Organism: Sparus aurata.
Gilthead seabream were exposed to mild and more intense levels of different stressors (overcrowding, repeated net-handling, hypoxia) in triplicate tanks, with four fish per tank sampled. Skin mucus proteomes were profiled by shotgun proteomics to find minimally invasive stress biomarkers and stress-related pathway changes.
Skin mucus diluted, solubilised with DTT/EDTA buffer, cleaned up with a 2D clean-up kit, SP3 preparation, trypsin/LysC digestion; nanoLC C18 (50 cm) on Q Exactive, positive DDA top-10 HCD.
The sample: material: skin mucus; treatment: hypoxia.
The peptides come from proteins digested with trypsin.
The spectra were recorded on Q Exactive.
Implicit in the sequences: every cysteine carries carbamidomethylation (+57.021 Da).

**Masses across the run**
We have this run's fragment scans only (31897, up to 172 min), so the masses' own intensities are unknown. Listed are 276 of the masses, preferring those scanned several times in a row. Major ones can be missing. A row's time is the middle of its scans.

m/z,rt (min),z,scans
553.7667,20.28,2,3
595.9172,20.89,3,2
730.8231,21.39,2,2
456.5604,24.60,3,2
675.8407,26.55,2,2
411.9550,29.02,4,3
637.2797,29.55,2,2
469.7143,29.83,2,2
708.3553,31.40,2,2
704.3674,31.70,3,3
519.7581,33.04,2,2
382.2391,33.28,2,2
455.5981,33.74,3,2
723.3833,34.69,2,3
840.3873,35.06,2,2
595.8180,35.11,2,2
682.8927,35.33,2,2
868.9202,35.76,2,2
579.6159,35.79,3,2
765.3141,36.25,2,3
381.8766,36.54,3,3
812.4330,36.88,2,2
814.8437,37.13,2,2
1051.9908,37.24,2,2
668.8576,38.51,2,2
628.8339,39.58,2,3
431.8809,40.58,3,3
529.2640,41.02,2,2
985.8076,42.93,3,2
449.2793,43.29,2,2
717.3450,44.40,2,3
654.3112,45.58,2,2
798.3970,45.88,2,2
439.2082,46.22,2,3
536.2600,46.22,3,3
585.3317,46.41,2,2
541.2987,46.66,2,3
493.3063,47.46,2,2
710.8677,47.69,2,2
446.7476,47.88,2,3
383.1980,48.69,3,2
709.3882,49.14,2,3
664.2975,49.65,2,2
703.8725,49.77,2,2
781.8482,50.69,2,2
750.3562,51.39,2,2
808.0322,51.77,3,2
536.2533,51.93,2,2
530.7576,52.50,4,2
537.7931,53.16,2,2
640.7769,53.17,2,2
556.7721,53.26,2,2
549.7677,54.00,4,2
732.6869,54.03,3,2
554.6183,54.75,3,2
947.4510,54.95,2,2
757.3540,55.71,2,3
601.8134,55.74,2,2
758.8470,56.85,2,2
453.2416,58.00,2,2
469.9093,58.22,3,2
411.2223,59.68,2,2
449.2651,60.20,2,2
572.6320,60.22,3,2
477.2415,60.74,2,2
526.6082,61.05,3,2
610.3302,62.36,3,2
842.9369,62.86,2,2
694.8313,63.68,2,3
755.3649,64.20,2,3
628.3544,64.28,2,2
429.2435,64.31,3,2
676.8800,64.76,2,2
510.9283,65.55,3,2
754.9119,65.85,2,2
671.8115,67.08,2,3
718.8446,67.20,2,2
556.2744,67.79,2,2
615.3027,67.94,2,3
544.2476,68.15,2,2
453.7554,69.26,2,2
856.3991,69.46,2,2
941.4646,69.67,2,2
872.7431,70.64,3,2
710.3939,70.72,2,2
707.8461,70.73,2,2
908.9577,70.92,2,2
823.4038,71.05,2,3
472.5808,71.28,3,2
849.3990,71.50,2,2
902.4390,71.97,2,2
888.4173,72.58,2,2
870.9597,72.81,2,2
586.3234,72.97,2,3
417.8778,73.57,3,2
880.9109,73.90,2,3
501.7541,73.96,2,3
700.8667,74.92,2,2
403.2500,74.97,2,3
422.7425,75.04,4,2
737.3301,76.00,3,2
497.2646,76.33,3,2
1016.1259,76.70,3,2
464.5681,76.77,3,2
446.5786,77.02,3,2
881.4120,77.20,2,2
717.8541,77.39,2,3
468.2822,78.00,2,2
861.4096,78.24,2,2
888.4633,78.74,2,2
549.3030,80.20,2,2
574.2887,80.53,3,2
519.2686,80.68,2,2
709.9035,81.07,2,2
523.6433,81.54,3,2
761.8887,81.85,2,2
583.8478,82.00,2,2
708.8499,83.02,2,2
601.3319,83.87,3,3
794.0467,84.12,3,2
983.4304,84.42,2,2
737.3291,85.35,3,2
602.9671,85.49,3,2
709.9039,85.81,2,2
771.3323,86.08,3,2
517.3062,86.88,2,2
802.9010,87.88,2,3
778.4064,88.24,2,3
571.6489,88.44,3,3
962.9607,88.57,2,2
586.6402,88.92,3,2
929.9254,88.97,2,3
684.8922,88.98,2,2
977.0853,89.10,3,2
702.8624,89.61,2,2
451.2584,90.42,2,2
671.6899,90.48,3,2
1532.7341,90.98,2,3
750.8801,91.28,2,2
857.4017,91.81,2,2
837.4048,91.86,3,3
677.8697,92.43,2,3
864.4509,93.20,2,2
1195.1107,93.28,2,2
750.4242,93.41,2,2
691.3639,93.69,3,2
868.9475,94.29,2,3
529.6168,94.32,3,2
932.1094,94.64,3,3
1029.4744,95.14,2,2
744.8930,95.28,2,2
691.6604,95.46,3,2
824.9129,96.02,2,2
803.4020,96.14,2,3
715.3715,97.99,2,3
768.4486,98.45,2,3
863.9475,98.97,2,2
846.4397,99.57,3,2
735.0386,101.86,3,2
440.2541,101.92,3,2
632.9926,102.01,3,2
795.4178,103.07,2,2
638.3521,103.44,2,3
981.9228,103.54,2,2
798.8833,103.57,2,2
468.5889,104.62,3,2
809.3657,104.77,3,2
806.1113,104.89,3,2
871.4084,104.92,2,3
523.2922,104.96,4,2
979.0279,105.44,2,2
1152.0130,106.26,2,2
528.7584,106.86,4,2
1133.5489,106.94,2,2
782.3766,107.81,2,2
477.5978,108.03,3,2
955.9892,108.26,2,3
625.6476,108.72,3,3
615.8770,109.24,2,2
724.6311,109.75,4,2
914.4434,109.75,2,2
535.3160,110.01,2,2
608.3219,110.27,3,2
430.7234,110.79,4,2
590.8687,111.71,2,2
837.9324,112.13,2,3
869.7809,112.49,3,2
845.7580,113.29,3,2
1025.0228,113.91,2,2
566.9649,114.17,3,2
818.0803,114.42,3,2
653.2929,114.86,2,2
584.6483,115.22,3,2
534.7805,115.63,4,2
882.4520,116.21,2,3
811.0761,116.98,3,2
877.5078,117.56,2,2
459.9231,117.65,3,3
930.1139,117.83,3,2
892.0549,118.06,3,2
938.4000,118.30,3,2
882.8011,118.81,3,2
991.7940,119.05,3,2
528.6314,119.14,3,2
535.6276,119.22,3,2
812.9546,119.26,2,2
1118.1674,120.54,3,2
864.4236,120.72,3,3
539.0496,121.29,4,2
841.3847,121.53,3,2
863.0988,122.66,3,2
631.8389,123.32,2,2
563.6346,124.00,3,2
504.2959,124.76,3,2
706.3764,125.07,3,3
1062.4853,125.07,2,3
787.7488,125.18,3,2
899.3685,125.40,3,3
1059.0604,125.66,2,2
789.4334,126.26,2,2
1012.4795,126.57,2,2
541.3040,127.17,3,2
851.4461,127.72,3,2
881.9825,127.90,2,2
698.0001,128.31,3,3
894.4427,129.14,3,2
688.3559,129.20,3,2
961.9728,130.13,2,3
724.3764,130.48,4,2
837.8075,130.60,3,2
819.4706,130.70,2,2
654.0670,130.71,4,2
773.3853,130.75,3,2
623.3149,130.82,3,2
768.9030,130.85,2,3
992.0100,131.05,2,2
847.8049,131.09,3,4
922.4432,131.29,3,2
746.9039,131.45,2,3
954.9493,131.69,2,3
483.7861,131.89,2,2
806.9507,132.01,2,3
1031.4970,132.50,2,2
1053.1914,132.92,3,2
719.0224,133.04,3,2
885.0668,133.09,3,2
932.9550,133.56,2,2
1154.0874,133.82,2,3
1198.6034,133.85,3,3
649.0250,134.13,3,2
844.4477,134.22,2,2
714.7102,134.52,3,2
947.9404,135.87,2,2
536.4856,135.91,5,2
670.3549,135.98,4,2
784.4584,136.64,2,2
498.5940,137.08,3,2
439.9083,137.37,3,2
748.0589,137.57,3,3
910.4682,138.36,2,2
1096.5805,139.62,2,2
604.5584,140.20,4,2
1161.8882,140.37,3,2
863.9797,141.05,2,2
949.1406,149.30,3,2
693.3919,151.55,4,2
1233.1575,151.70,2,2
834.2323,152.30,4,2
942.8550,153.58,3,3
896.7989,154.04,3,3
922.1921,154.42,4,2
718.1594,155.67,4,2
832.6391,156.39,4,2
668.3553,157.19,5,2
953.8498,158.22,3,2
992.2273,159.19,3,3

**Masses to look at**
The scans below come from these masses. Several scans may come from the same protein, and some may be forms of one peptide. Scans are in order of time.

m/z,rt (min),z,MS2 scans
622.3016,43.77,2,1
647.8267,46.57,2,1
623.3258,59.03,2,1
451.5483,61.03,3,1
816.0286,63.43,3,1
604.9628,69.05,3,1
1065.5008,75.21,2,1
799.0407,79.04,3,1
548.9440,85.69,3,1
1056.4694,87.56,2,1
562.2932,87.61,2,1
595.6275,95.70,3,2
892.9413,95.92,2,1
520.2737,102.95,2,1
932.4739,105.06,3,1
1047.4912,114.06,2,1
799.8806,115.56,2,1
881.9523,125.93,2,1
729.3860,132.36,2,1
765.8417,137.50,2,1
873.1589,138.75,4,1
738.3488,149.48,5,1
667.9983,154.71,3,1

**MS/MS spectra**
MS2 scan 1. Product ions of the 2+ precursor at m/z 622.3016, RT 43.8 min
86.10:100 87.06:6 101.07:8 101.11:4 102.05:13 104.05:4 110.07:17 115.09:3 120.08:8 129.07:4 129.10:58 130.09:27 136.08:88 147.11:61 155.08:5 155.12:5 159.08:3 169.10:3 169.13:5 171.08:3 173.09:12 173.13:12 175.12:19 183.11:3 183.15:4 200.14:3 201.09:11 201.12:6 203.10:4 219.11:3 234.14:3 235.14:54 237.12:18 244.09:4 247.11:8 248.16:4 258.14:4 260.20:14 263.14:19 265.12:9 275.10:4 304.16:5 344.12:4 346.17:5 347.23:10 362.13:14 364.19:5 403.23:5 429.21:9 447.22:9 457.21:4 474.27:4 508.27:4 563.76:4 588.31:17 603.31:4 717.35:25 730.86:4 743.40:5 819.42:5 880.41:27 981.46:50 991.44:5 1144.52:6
Putative peptide: VYTYENAVER [99%]
Source protein: Serine hydrolase like (LOC115581423, A0A671YJD1)
Interpreted peaks:
- y1, 175.12
- y2, 304.16
- y3, 403.23
- y4, 474.27
- y5, 588.31
- y6, 717.35
- y7, 880.41
- y8, 981.46
- y9, 1144.52
- b2, 263.14
- b3, 364.19
- y9-H2O²⁺, 563.76
- b3-H2O, 346.17
- a2, 235.14
- imm(N), 87.06
- imm(E), 102.05
- imm(Y), 136.08

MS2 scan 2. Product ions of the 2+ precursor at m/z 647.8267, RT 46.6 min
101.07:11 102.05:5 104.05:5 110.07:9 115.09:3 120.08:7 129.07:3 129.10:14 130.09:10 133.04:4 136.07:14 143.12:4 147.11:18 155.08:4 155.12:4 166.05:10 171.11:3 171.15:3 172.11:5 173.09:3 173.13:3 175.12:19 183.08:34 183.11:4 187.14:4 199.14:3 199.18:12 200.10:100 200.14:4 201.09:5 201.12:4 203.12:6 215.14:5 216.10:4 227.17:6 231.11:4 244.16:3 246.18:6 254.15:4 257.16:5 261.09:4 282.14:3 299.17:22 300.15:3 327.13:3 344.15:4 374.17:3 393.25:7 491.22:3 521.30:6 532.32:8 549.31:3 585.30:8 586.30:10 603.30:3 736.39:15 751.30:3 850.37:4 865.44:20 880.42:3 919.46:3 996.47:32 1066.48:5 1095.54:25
Putative peptide: AQVMESQQFVK [99%]
Source protein: poly(ADP-ribose) glycohydrolase (PARG, A0A671Y3X9)
Interpreted peaks:
- y1, 147.11
- y2, 246.18
- y3, 393.25
- y4, 521.30
- y6, 736.39
- y7, 865.44
- y8, 996.47
- y9, 1095.54
- b2, 200.10
- b3, 299.17
- y1-H2O, 129.10
- y1-NH3, 130.09
- y10-H2O²⁺, 603.30
- b2-NH3, 183.08
- b3-NH3, 282.14
- a2, 172.11
- int. VM-CO, 203.12
- int. SQ, 216.10
- int. VM, 231.11
- int. ME, 261.09
- int. SQQ, 344.15
- int. SQQF, 491.22
- imm(Q), 101.07
- imm(E), 102.05
- imm(M), 104.05
- imm(F), 120.08

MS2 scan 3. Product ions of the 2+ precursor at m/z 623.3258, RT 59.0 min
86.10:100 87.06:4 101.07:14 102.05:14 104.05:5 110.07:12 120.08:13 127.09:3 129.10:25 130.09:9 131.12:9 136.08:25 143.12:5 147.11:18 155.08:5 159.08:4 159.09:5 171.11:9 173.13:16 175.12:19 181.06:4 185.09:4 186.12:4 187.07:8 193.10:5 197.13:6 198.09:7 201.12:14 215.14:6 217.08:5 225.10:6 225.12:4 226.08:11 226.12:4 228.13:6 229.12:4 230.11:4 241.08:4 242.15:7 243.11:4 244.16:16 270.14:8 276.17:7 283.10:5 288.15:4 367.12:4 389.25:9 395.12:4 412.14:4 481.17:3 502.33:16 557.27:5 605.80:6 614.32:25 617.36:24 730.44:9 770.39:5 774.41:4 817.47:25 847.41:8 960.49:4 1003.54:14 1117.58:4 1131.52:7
Putative peptide: QNGESIDIITR [99%]
Source protein: DNA damage-binding protein 1 (DDB1, A0A671TT62)
Interpreted peaks:
- y1, 175.12
- y2, 276.17
- y3, 389.25
- y4, 502.33
- y5, 617.36
- y6, 730.44
- y7, 817.47
- y9, 1003.54
- y10, 1117.58
- b2, 243.11
- b2-H2O, 225.10
- b2-NH3, 226.08
- b3-NH3, 283.10
- b4-NH3, 412.14
- a1, 101.07
- precursor-H2O²⁺, 614.32
- int. GE-CO, 159.08
- int. SI-CO, 173.13
- int. GE, 187.07
- int. IT-H2O, 197.13
- int. SI, 201.12
- int. IT, 215.14
- int. ES, 217.08
- int. ID, 229.12
- imm(L/I), 86.10
- imm(N), 87.06
- imm(E), 102.05

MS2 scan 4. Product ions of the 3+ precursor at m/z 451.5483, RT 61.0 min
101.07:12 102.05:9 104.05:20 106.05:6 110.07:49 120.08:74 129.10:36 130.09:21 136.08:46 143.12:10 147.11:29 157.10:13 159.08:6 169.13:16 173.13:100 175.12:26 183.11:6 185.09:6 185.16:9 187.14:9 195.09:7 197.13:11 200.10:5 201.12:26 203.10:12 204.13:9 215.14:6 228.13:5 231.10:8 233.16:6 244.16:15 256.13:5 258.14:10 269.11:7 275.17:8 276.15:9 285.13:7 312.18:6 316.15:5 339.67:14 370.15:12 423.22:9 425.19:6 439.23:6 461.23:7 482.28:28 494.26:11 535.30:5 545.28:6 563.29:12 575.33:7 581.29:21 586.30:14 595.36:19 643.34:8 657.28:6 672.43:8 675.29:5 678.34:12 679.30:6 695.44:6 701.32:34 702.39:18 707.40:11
Putative peptide: TMHFGTPSAFEK [99%]
Source protein: Xaa-Pro aminopeptidase 1 (XPNPEP1, A0A671WIK1)
Interpreted peaks:
- y1, 147.11
- y2, 276.15
- y3, 423.22
- y4, 494.26
- y5, 581.29
- y6, 678.34
- y6²⁺, 339.67
- b3, 370.15
- b6, 675.29
- y1-H2O, 129.10
- y1-NH3, 130.09
- y2-H2O, 258.14
- b6-H2O, 657.28
- int. GTP, 256.13
- imm(E), 102.05
- imm(M), 104.05
- imm(H), 110.07
- imm(F), 120.08

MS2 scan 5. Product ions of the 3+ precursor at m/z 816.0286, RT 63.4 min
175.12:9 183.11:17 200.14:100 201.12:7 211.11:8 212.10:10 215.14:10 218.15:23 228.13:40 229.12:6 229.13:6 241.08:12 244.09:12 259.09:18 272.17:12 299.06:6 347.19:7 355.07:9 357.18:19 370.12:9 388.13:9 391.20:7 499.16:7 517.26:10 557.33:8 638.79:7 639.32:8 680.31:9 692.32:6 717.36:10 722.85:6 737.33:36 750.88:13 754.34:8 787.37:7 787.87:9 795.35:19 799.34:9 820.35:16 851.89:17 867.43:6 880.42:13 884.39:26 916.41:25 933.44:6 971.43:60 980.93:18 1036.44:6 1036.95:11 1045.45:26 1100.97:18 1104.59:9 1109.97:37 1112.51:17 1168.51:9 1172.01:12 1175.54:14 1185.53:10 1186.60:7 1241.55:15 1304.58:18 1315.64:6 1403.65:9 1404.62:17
Putative peptide: NLEEEEEEEEEQERSPLEAK [99%]
Source protein: Leucine-rich repeats and calponin homology (CH) domain containing 4 (lrch4, A0A671UMY0)
Interpreted peaks:
- y2, 218.15
- y3, 347.19
- y5, 557.33
- y10, 1186.60
- y11, 1315.64
- y12²⁺, 722.85
- y13²⁺, 787.37
- y14²⁺, 851.89
- y15²⁺, 916.41
- y16²⁺, 980.93
- y17²⁺, 1045.45
- y18²⁺, 1109.97
- b2, 228.13
- b3, 357.18
- y2-NH3, 201.12
- y17-H2O²⁺, 1036.44
- y17-NH3²⁺, 1036.95
- y18-H2O²⁺, 1100.97
- b2-NH3, 211.11
- a2, 200.14
- int. EE-H2O, 241.08
- int. EE, 259.09
- int. EEE-H2O, 370.12
- int. EEE, 388.13
- y13²⁺+i, 787.87

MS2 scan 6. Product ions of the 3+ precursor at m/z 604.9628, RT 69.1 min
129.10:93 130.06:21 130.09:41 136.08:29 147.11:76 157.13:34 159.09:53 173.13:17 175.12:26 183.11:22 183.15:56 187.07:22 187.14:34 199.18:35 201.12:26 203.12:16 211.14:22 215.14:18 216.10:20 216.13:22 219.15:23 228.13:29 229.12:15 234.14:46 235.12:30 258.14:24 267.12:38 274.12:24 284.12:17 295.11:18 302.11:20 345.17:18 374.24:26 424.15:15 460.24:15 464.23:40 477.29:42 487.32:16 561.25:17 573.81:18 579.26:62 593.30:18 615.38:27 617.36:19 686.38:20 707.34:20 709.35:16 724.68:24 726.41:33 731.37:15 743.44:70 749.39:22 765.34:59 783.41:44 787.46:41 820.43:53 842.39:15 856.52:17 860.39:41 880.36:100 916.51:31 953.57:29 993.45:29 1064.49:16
Putative peptide: LNPHSTVAIDWDTESK [99%]
Source protein: Ubiquitin carboxyl-terminal hydrolase 4 (usp4, A0A671VQB3)
Interpreted peaks:
- y1, 147.11
- y2, 234.14
- y4, 464.23
- y5, 579.26
- y6, 765.34
- y7, 880.36
- y8, 993.45
- y9, 1064.49
- b2, 228.13
- b7, 749.39
- b8, 820.43
- y1-H2O, 129.10
- y1-NH3, 130.09
- y2-H2O, 216.13
- y3-H2O, 345.17
- y5-H2O, 561.25
- int. PHSTVA, 593.30
- imm(W), 159.09

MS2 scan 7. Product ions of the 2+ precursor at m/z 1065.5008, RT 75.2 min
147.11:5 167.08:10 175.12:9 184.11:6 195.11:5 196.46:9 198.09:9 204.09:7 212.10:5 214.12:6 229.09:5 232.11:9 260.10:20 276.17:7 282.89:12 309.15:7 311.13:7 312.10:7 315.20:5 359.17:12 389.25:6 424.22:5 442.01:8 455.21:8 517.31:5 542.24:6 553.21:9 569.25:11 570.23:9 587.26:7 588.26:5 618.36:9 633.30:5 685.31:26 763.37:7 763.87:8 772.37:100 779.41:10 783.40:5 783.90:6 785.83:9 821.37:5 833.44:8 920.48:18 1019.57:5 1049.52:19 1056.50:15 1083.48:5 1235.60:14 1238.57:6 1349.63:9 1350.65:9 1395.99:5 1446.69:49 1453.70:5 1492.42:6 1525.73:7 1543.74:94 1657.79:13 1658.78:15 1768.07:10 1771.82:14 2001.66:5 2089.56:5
Putative peptide: QMVNNPPNWESSQTQLTR [99%]
Source protein: poly(ADP-ribose) glycohydrolase (PARG, A0A671Y3X9)
Interpreted peaks:
- y1, 175.12
- y2, 276.17
- y3, 389.25
- y4, 517.31
- y5, 618.36
- y7, 833.44
- y8, 920.48
- y9, 1049.52
- y10, 1235.60
- y11, 1349.63
- y12, 1446.69
- y13, 1543.74
- y13²⁺, 772.37
- y14, 1657.79
- y15, 1771.82
- b2, 260.10
- b3, 359.17
- b5, 587.26
- y13-H2O, 1525.73
- y13-H2O²⁺, 763.37
- y13-NH3²⁺, 763.87
- b4-H2O, 455.21
- b5-H2O, 569.25
- b5-NH3, 570.23
- a2, 232.11
- precursor-H2O²⁺, 1056.50
- int. NP-CO, 184.11
- int. PP, 195.11
- int. NP, 212.10
- int. VN, 214.12
- int. NN, 229.09
- int. NPP, 309.15
- y11+i, 1350.65
- y14+i, 1658.78

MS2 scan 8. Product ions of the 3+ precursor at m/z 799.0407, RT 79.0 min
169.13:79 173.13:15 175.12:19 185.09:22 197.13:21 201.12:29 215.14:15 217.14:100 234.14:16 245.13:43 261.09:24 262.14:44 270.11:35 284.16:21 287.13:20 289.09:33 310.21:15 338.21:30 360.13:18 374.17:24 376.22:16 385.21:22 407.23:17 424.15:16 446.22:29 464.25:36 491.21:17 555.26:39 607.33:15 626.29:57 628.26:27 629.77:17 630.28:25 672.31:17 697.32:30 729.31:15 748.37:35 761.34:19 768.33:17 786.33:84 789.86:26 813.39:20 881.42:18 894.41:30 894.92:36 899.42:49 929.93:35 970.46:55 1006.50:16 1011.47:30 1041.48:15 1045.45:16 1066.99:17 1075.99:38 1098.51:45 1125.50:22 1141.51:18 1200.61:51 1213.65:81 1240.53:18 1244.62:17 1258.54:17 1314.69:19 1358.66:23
Putative peptide: IMEYAYEHNMATLRPEPSDK [99%]
Source protein: Malic enzyme (ME1, A0A671WEK4)
Interpreted peaks:
- y2, 262.14
- y4, 446.22
- y6, 672.31
- y11, 1244.62
- y12, 1358.66
- y13²⁺, 748.37
- y15²⁺, 894.41
- y16²⁺, 929.93
- y17²⁺, 1011.47
- y18²⁺, 1075.99
- y19²⁺, 1141.51
- y19³⁺, 761.34
- b2, 245.13
- b3, 374.17
- y18-H2O²⁺, 1066.99
- a2, 217.14
- int. MEY, 424.15
- y15²⁺+i, 894.92

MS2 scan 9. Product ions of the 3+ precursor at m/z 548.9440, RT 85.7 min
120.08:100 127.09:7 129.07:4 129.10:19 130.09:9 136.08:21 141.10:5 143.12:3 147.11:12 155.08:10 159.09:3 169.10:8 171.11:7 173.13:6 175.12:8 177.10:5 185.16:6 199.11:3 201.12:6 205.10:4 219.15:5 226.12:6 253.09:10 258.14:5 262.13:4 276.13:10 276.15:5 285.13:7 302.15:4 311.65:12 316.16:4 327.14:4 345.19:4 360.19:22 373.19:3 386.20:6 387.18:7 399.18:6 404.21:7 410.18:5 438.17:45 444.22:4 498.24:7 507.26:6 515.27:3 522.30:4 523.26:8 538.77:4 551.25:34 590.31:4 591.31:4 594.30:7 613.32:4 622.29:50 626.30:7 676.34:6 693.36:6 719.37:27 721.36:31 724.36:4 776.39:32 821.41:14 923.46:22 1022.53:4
Putative peptide: HFNVQPTPSDIFSR [90%]
Source protein: Exonuclease 3'-5' domain containing 3 (exd3, A0A671WCT5)
Interpreted peaks:
- y1, 175.12
- y4, 522.30
- y6, 724.36
- y7, 821.41
- b2, 285.13
- b3, 399.18
- b4, 498.24
- b5, 626.30
- imm(F), 120.08
Looks chimeric with: HDGQIAVFGPAFQEK (3+), giving y1 147.11, b2 253.09, y2 276.15, y3 404.21, b4 438.17, b6 622.29, y6 719.37, b7 721.36, y7 776.39, y8 923.46, y9 1022.53

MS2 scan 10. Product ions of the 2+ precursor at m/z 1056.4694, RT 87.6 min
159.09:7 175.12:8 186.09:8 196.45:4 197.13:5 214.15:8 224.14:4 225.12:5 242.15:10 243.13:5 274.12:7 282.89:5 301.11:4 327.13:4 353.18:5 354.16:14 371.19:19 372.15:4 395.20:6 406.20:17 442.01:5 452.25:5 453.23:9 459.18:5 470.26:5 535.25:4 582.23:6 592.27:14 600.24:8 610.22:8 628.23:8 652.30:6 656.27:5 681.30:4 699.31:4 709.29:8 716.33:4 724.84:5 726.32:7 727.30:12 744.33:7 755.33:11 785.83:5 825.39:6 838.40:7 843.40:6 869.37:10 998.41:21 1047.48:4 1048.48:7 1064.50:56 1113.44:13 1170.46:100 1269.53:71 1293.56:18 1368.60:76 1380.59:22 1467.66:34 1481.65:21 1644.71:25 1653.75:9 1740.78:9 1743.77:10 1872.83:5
Putative peptide: ANGESWVVVGDENYGEGSSR [99%]
Source protein: Aconitate hydratase, mitochondrial (ACO2, A0A671VX76)
Interpreted peaks:
- y1, 175.12
- y4, 406.20
- y5, 535.25
- y6, 592.27
- y7, 755.33
- y8, 869.37
- y9, 998.41
- y10, 1113.44
- y11, 1170.46
- y12, 1269.53
- y13, 1368.60
- y14, 1467.66
- y15, 1653.75
- y16, 1740.78
- b2, 186.09
- b4, 372.15
- b5, 459.18
- b7, 744.33
- b8, 843.40
- b6-NH3, 628.23
- b7-H2O, 726.32
- b7-NH3, 727.30
- b8-H2O, 825.39
- a7, 716.33
- int. SW, 274.12
- int. NGE, 301.11
- int. VVGD, 371.19
- imm(W), 159.09

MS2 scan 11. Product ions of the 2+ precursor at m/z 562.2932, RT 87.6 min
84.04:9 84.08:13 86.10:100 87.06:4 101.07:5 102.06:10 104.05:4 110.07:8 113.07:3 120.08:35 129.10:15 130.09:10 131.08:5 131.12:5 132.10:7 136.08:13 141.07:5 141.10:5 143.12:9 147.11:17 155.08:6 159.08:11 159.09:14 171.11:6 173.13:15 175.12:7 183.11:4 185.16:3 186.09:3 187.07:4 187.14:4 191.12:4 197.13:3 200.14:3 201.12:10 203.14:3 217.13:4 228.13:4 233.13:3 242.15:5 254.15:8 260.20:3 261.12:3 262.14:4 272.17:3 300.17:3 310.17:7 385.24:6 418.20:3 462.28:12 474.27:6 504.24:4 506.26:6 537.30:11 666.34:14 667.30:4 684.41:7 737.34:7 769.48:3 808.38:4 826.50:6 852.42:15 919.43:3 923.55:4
Putative peptide: GTLWEGGLYK [99%]
Source protein: SUMO-conjugating enzyme UBC9-like (LOC115575987, A0A671WLA1)
Interpreted peaks:
- y1, 147.11
- y2, 310.17
- y5, 537.30
- y6, 666.34
- y7, 852.42
- b2, 159.08
- y1-H2O, 129.10
- y1-NH3, 130.09
- y7-NH3²⁺, 418.20
- b2-H2O, 141.07
- b3-H2O, 254.15
- a2, 131.08
- int. GL-CO, 143.12
- int. GL, 171.11
- int. EG, 187.07
- int. GGL, 228.13
- int. LW-CO, 272.17
- int. LW, 300.17
- imm(E-H2O), 84.04
- imm(K-NH3), 84.08
- imm(L/I), 86.10
- imm(E), 102.06
- imm(Y), 136.08
- imm(W), 159.09

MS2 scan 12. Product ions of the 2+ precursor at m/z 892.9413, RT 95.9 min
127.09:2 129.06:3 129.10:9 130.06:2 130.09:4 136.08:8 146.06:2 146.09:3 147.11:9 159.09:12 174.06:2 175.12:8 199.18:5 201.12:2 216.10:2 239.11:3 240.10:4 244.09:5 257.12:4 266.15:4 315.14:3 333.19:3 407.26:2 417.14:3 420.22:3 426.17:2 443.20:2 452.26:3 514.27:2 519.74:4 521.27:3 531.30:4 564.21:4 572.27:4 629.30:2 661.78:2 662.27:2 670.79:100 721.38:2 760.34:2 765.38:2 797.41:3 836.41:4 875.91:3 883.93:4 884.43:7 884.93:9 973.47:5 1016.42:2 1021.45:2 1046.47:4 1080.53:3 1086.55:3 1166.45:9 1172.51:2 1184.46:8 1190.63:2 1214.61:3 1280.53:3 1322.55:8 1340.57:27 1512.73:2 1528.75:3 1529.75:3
Putative peptide: QQWQQLHDSLTSWK [99%]
Source protein: Eukaryotic translation initiation factor 3 subunit M (EIF3M, A0A671VKU3)
Interpreted peaks:
- y1, 147.11
- y2, 333.19
- y3, 420.22
- y4, 521.27
- y6, 721.38
- y7, 836.41
- y8, 973.47
- y9, 1086.55
- y10, 1214.61
- y12, 1528.75
- b2, 257.12
- b3, 443.20
- y1-H2O, 129.10
- y1-NH3, 130.09
- b2-H2O, 239.11
- b2-NH3, 240.10
- b3-NH3, 426.17
- b8-H2O, 1046.47
- precursor-H2O²⁺, 883.93
- precursor-NH3²⁺, 884.43
- imm(W), 159.09
- precursor-NH3²⁺+i, 884.93
- y12+i, 1529.75

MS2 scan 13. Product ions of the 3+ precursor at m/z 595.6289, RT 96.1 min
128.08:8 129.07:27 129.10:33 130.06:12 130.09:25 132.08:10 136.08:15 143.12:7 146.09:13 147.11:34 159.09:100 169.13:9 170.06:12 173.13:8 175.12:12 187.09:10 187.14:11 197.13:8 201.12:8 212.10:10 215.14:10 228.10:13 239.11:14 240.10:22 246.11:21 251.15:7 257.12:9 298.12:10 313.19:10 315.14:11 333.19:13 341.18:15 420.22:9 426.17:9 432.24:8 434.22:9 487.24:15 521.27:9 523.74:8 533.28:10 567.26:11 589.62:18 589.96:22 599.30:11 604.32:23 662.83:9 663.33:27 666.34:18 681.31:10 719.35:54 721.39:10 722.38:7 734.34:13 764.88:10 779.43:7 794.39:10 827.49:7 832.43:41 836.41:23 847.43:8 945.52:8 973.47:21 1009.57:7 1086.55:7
The same neutral mass as scan 12, at another charge and at about the same time. The peaks in common include that scan's y1, y2, y3, y4, y6, y7, y8 and y9.
Putative peptide: QQWQQLHDSLTSWK [99%]
Source protein: Eukaryotic translation initiation factor 3 subunit M (EIF3M, A0A671VKU3)
Interpreted peaks:
- y1, 147.11
- y2, 333.19
- y3, 420.22
- y4, 521.27
- y6, 721.39
- y7, 836.41
- y8, 973.47
- y8²⁺, 487.24
- y9, 1086.55
- y12²⁺, 764.88
- b2, 257.12
- y1-H2O, 129.10
- y1-NH3, 130.09
- y10-NH3²⁺, 599.30
- y11-H2O²⁺, 662.83
- y11-NH3²⁺, 663.33
- b2-H2O, 239.11
- b2-NH3, 240.10
- b3-NH3, 426.17
- b5-H2O, 681.31
- b6-H2O, 794.39
- b8-H2O²⁺, 523.74
- b9-H2O²⁺, 567.26
- precursor-H2O³⁺, 589.62
- precursor-NH3³⁺, 589.96
- int. SL-CO, 173.13
- int. LT-CO, 187.14
- int. LT-H2O, 197.13
- int. SL, 201.12
- int. LT, 215.14
- int. LH, 251.15
- int. QW, 315.14
- imm(W), 159.09
Looks chimeric with: SGTLLDAVVCR (2+), giving y1 175.12, b3 246.11, y3 434.22, y4 533.28, y5 604.32, y6 719.35, y7 832.43, y8 945.52

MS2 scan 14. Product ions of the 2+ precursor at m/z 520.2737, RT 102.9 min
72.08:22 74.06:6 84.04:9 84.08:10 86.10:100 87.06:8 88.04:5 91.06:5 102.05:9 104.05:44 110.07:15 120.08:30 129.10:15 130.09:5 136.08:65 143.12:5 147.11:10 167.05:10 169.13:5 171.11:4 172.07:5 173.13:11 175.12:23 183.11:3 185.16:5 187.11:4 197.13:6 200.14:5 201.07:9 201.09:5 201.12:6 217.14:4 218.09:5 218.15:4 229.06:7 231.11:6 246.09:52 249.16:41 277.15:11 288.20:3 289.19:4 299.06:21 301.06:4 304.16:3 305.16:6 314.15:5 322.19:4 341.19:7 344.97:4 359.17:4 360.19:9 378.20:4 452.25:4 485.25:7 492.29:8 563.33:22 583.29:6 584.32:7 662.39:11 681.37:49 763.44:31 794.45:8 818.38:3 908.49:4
Putative peptide: MNLPVYFR [99%]
Source protein: Ubiquitin carboxyl-terminal hydrolase 4 (usp4, A0A671VQB3)
Interpreted peaks:
- y1, 175.12
- y2, 322.19
- y3, 485.25
- y4, 584.32
- y5, 681.37
- y5²⁺, 341.19
- y6, 794.45
- y7, 908.49
- b2, 246.09
- b3, 359.17
- y2-NH3, 305.16
- b2-NH3, 229.06
- a2, 218.09
- int. PV-CO, 169.13
- int. PV, 197.13
- int. PVY, 360.19
- imm(V), 72.08
- imm(L/I), 86.10
- imm(N), 87.06
- imm(M), 104.05
- imm(F), 120.08
- imm(Y), 136.08

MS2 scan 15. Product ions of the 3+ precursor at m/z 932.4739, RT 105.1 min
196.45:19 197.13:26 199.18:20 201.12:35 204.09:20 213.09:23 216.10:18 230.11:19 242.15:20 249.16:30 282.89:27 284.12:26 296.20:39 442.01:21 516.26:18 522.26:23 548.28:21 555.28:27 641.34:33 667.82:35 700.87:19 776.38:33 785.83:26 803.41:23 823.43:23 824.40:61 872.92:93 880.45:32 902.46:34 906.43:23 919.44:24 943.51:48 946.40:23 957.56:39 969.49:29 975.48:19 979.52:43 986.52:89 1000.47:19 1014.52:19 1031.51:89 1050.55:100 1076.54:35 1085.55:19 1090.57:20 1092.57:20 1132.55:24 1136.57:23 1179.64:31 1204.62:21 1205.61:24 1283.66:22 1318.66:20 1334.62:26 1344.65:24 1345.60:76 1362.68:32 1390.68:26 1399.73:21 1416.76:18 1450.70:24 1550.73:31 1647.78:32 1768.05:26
Putative peptide: TVVSHDLAGVAPPPSSFTPSALDQSGTR picked at isotope +1 [90%]
Source protein: C2 NT-type domain-containing protein (LOC115594667, A0A671VKF8)
Interpreted peaks:
- y5, 548.28
- y10, 1031.51
- y10²⁺, 516.26
- y11, 1132.55
- y15, 1550.73
- y16, 1647.78
- y16²⁺, 824.40
- y17²⁺, 872.92
- b2, 201.12
- b8, 823.43
- b9, 880.45
- b10, 979.52
- b11, 1050.55
- int. LAG, 242.15

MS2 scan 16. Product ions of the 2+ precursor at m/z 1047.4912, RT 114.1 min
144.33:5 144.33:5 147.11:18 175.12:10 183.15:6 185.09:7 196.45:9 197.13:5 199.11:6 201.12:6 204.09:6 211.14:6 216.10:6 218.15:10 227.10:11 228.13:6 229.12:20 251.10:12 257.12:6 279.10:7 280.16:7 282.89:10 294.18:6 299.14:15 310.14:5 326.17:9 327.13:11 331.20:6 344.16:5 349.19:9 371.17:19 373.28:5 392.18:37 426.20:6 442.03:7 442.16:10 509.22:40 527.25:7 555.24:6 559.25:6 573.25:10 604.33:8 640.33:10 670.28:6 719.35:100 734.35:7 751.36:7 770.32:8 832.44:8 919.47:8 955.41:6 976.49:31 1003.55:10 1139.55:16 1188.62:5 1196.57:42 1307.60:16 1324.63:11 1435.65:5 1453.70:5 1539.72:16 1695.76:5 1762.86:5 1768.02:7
Putative peptide: IDYYSQQGYGSLPICMAK [99%]
Source protein: Monofunctional C1-tetrahydrofolate synthase, mitochondrial (MTHFD1L, A0A671WI27)
Interpreted peaks:
- y1, 147.11
- y2, 218.15
- y3, 349.19
- y4, 509.22
- y6, 719.35
- y7, 832.44
- y8, 919.47
- y9, 976.49
- y10, 1139.55
- y11, 1196.57
- y12, 1324.63
- y14, 1539.72
- b2, 229.12
- b3, 392.18
- b4, 555.24
- b6, 770.32
- b8, 955.41
- y12-NH3, 1307.60
- y13-NH3, 1435.65
- a2, 201.12
- a4, 527.25
- int. LP-CO, 183.15
- int. LP, 211.14
- int. SQ, 216.10
- int. YS, 251.10
- int. QQ, 257.12
- int. DY, 279.10
- int. YY-CO, 299.14
- int. YY, 327.13
- int. SQQ, 344.16
- int. PIC, 371.17
- int. DYY, 442.16
- int. PICMA, 573.25

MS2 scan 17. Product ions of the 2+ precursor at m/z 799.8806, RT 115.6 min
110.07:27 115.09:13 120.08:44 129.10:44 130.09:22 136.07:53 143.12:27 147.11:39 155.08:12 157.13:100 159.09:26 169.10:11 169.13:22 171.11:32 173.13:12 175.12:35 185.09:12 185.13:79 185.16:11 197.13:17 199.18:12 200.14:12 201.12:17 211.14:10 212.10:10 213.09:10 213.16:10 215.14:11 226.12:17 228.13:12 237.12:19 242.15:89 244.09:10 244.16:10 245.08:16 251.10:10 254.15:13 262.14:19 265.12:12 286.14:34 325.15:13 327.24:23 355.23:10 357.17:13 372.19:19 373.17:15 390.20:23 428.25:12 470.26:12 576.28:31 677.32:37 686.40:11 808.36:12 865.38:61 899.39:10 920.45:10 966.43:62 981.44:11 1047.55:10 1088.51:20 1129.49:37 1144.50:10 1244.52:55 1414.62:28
Putative peptide: ALGLDYTGMTWQDK [99%]
Source protein: Xaa-Pro aminopeptidase 1 (XPNPEP1, A0A671WIK1)
Interpreted peaks:
- y1, 147.11
- y2, 262.14
- y3, 390.20
- y4, 576.28
- y5, 677.32
- y6, 808.36
- y7, 865.38
- y8, 966.43
- y9, 1129.49
- y10, 1244.52
- y12, 1414.62
- b2, 185.13
- b3, 242.15
- b4, 355.23
- b5, 470.26
- y1-H2O, 129.10
- y1-NH3, 130.09
- y3-H2O, 372.19
- y3-NH3, 373.17
- a2, 157.13
- a4, 327.24
- int. LG-CO, 143.12
- int. LG, 171.11
- int. YT-CO, 237.12
- int. QD, 244.09
- int. YT, 265.12
- int. GLD, 286.14
- imm(Y), 136.07
- imm(W), 159.09

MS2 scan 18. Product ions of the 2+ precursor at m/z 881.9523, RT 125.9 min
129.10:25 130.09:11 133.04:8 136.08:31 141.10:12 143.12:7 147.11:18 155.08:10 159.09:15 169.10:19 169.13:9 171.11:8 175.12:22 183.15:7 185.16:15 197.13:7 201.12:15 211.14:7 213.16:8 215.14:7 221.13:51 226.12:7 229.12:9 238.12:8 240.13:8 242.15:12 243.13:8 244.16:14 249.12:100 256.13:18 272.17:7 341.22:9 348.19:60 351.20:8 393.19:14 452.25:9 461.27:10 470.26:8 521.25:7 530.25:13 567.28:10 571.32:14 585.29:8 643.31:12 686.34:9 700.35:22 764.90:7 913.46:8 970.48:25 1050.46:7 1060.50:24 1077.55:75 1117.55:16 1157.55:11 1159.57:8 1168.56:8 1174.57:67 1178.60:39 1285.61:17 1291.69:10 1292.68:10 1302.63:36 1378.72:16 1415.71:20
Putative peptide: TDPASLTPEEISTFVR [90%]
Source protein: Monofunctional C1-tetrahydrofolate synthase, mitochondrial (MTHFD1L, A0A671WI27)
Interpreted peaks:
- y1, 175.12
- y9, 1077.55
- y10, 1178.60
- y11, 1291.69
- y12, 1378.72
- b6, 585.29
- b7, 686.34
- y14-H2O²⁺, 764.90
- b6-H2O, 567.28
- y11+i, 1292.68

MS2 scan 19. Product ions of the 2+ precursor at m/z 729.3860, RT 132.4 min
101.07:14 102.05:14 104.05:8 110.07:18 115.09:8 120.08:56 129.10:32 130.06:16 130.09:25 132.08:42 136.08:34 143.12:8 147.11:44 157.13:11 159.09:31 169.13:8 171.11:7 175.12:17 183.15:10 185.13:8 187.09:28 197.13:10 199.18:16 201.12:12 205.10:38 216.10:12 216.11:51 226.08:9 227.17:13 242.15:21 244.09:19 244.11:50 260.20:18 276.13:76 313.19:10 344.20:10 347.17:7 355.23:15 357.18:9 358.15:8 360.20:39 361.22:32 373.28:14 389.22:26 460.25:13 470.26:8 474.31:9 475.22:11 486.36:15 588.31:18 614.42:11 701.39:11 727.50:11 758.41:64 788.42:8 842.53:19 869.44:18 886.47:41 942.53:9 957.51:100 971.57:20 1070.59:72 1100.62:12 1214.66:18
Putative peptide: GWNEEDLQLLIK [99%]
Source protein: DnaJ homolog subfamily C member 2 (DNAJC2, A0A671YCL6)
Interpreted peaks:
- y1, 147.11
- y2, 260.20
- y3, 373.28
- y4, 486.36
- y5, 614.42
- y6, 727.50
- y7, 842.53
- y8, 971.57
- y9, 1100.62
- y10, 1214.66
- b2, 244.11
- b3, 358.15
- y1-H2O, 129.10
- y1-NH3, 130.09
- a2, 216.11
- int. LQL, 355.23
- int. DLQ, 357.18
- int. DLQL, 470.26
- imm(Q), 101.07
- imm(E), 102.05
- imm(W), 159.09

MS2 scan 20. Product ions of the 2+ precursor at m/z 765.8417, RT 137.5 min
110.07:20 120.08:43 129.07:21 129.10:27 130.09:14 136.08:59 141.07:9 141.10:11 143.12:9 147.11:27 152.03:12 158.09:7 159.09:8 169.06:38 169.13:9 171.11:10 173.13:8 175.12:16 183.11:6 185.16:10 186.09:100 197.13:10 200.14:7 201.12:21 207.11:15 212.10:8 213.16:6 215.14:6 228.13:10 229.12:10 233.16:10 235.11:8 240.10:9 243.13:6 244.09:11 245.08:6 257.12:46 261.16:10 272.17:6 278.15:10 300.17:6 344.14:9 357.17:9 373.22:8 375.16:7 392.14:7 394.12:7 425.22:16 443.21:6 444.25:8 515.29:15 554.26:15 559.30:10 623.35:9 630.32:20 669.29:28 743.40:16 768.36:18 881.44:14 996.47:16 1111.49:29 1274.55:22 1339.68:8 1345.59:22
Putative peptide: GQAYDDLVDEFMK [99%]
Source protein: Malic enzyme (ME1, A0A671WEK4)
Interpreted peaks:
- y1, 147.11
- y2, 278.15
- y3, 425.22
- y4, 554.26
- y5, 669.29
- y6, 768.36
- y7, 881.44
- y8, 996.47
- y9, 1111.49
- y10, 1274.55
- y11, 1345.59
- b2, 186.09
- b3, 257.12
- y1-H2O, 129.10
- y1-NH3, 130.09
- b2-NH3, 169.06
- b3-NH3, 240.10
- a2, 158.09
- int. LV-CO, 185.16
- int. DL-CO, 201.12
- int. AY-CO, 207.11
- int. LV, 213.16
- int. DL, 229.12
- int. AY, 235.11
- int. DE, 245.08
- int. DDL, 344.14
- int. DEF, 392.14
- int. YDD, 394.12
- int. DDLV, 443.21
- imm(F), 120.08
- imm(Y), 136.08

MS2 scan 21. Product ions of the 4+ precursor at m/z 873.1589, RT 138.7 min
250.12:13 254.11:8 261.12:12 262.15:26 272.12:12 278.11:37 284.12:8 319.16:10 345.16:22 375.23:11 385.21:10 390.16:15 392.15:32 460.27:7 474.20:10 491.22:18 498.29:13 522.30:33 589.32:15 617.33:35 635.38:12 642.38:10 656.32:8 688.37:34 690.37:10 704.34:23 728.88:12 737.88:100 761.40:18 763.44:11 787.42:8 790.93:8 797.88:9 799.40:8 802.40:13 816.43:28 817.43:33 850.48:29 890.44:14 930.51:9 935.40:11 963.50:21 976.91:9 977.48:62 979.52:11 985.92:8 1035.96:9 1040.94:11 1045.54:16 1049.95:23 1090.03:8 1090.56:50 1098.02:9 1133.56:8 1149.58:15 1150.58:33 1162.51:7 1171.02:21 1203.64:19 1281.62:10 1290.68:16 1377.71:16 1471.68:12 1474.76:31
Putative peptide: HSDGSQDSISLNHTFNETQIEWFQAGSALNR [90%]
Source protein: Aconitate hydratase, mitochondrial (ACO2, A0A671VX76)
Interpreted peaks:
- y6, 617.33
- y7, 688.37
- y8, 816.43
- y9, 963.50
- y10, 1149.58
- b17²⁺, 935.40
- b18²⁺, 985.92
- b19²⁺, 1049.95
- b21²⁺, 1171.02
- y8-NH3, 799.40
- b19-H2O²⁺, 1040.94
- b21-NH3²⁺, 1162.51

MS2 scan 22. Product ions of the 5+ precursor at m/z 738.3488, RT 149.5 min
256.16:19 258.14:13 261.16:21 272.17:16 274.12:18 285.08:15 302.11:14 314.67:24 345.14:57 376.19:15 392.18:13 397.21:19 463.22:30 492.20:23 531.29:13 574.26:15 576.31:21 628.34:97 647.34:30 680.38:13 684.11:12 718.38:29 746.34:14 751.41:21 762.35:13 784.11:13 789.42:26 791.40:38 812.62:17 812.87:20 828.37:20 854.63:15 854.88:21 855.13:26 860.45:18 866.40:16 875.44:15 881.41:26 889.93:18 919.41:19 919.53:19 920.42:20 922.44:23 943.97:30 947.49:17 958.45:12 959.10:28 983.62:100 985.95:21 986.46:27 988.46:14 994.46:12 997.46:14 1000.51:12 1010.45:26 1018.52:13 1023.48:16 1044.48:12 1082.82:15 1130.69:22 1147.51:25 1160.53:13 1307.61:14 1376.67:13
Putative peptide: AALWDSGLDYLHGTGHGVGCFLNVHEGPCGISYK [90%]
Source protein: Xaa-Pro aminopeptidase 1 (XPNPEP1, A0A671WIK1)
Interpreted peaks:
- y3, 397.21
- y8, 881.41
- y9, 1010.45
- y10, 1147.51
- y10²⁺, 574.26
- y16²⁺, 919.41
- y18²⁺, 997.46
- y23³⁺, 828.37
- y25³⁺, 920.42
- y29³⁺, 1044.48
- y30³⁺, 1082.82
- b3, 256.16
- y18-H2O²⁺, 988.46

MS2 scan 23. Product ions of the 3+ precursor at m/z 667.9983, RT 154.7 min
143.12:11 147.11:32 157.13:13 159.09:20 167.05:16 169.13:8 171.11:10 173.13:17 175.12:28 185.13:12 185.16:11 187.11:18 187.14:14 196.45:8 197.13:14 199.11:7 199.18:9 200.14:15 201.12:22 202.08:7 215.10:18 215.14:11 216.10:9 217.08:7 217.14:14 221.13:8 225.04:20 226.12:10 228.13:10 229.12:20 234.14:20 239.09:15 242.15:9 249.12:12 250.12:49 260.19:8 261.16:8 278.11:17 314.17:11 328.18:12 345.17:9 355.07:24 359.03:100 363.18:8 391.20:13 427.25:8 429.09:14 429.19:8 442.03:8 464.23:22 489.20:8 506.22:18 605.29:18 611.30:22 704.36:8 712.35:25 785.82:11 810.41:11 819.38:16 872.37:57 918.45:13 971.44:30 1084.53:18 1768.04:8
Putative peptide: NYLDVVDVLVCTFTESK [99%]
Source protein: Pyrin domain-containing protein (A0A671VE10)
Interpreted peaks:
- y1, 147.11
- y2, 234.14
- y3, 363.18
- y4, 464.23
- y5, 611.30
- y6, 712.35
- y7, 872.37
- y8, 971.44
- y9, 1084.53
- b2, 278.11
- b3, 391.20
- b4, 506.22
- b5, 605.29
- b6, 704.36
- b7, 819.38
- b8, 918.45
- y3-H2O, 345.17
- b4-NH3, 489.20
- a2, 250.12
- int. DVV, 314.17
- int. LDV, 328.18
- int. LDVV, 427.25
- int. DVVD, 429.19

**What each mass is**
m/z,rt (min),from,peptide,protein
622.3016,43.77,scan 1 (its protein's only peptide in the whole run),VYTYENAVER,Serine hydrolase like (A0A671YJD1) (rests on one peptide)
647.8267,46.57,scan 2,AQVMESQQFVK,PARG
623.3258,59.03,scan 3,QNGESIDIITR,DDB1
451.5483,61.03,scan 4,TMHFGTPSAFEK,XPNPEP1
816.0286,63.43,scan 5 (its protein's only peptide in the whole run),NLEEEEEEEEEQERSPLEAK,lrch4 (rests on one peptide)
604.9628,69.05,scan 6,LNPHSTVAIDWDTESK,usp4
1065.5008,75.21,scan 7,QMVNNPPNWESSQTQLTR,PARG
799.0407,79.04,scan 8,IMEYAYEHNMATLRPEPSDK,ME1
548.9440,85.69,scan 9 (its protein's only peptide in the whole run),HFNVQPTPSDIFSR,exd3 (rests on one peptide)
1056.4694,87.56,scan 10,ANGESWVVVGDENYGEGSSR,ACO2
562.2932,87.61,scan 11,GTLWEGGLYK,SUMO-conjugating enzyme UBC9-like (A0A671WLA1)
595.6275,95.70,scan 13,QQWQQLHDSLTSWK,EIF3M
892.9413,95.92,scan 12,QQWQQLHDSLTSWK,EIF3M
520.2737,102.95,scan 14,MNLPVYFR,usp4
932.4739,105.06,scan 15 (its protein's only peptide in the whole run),TVVSHDLAGVAPPPSSFTPSALDQSGTR picked at isotope +1,C2 NT-type domain-containing protein (A0A671VKF8) (rests on one peptide)
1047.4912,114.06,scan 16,IDYYSQQGYGSLPICMAK,MTHFD1L
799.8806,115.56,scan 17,ALGLDYTGMTWQDK,XPNPEP1
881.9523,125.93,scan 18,TDPASLTPEEISTFVR,MTHFD1L
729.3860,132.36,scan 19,GWNEEDLQLLIK,DNAJC2
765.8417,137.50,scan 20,GQAYDDLVDEFMK,ME1
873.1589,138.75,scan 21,HSDGSQDSISLNHTFNETQIEWFQAGSALNR,ACO2
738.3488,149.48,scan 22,AALWDSGLDYLHGTGHGVGCFLNVHEGPCGISYK,XPNPEP1
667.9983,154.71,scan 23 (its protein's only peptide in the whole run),NYLDVVDVLVCTFTESK,Pyrin domain-containing protein (A0A671VE10) (rests on one peptide)

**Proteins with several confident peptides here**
- Scans 2 and 7: 2 peptides of poly(ADP-ribose) glycohydrolase (PARG, A0A671Y3X9). These scans cover residues 176-186 and 491-508 of its 776 residues.
- Scans 4, 17 and 22: 3 peptides of Xaa-Pro aminopeptidase 1 (XPNPEP1, A0A671WIK1). These scans cover residues 265-278, 527-538 and 571-604 of its 717 residues.
- Scans 6 and 14: 2 peptides of Ubiquitin carboxyl-terminal hydrolase 4 (usp4, A0A671VQB3). These scans cover residues 594-601 and 798-813 of its 1016 residues.
- Scans 8 and 20: 2 peptides of Malic enzyme (ME1, A0A671WEK4). These scans cover residues 245-257 and 542-561 of its 596 residues.
- Scans 10 and 21: 2 peptides of Aconitate hydratase, mitochondrial (ACO2, A0A671VX76). These scans cover residues 706-725 and 828-858 of its 863 residues.
- Scans 16 and 18: 2 peptides of Monofunctional C1-tetrahydrofolate synthase, mitochondrial (MTHFD1L, A0A671WI27). These scans cover residues 543-558 and 888-905 of its 974 residues.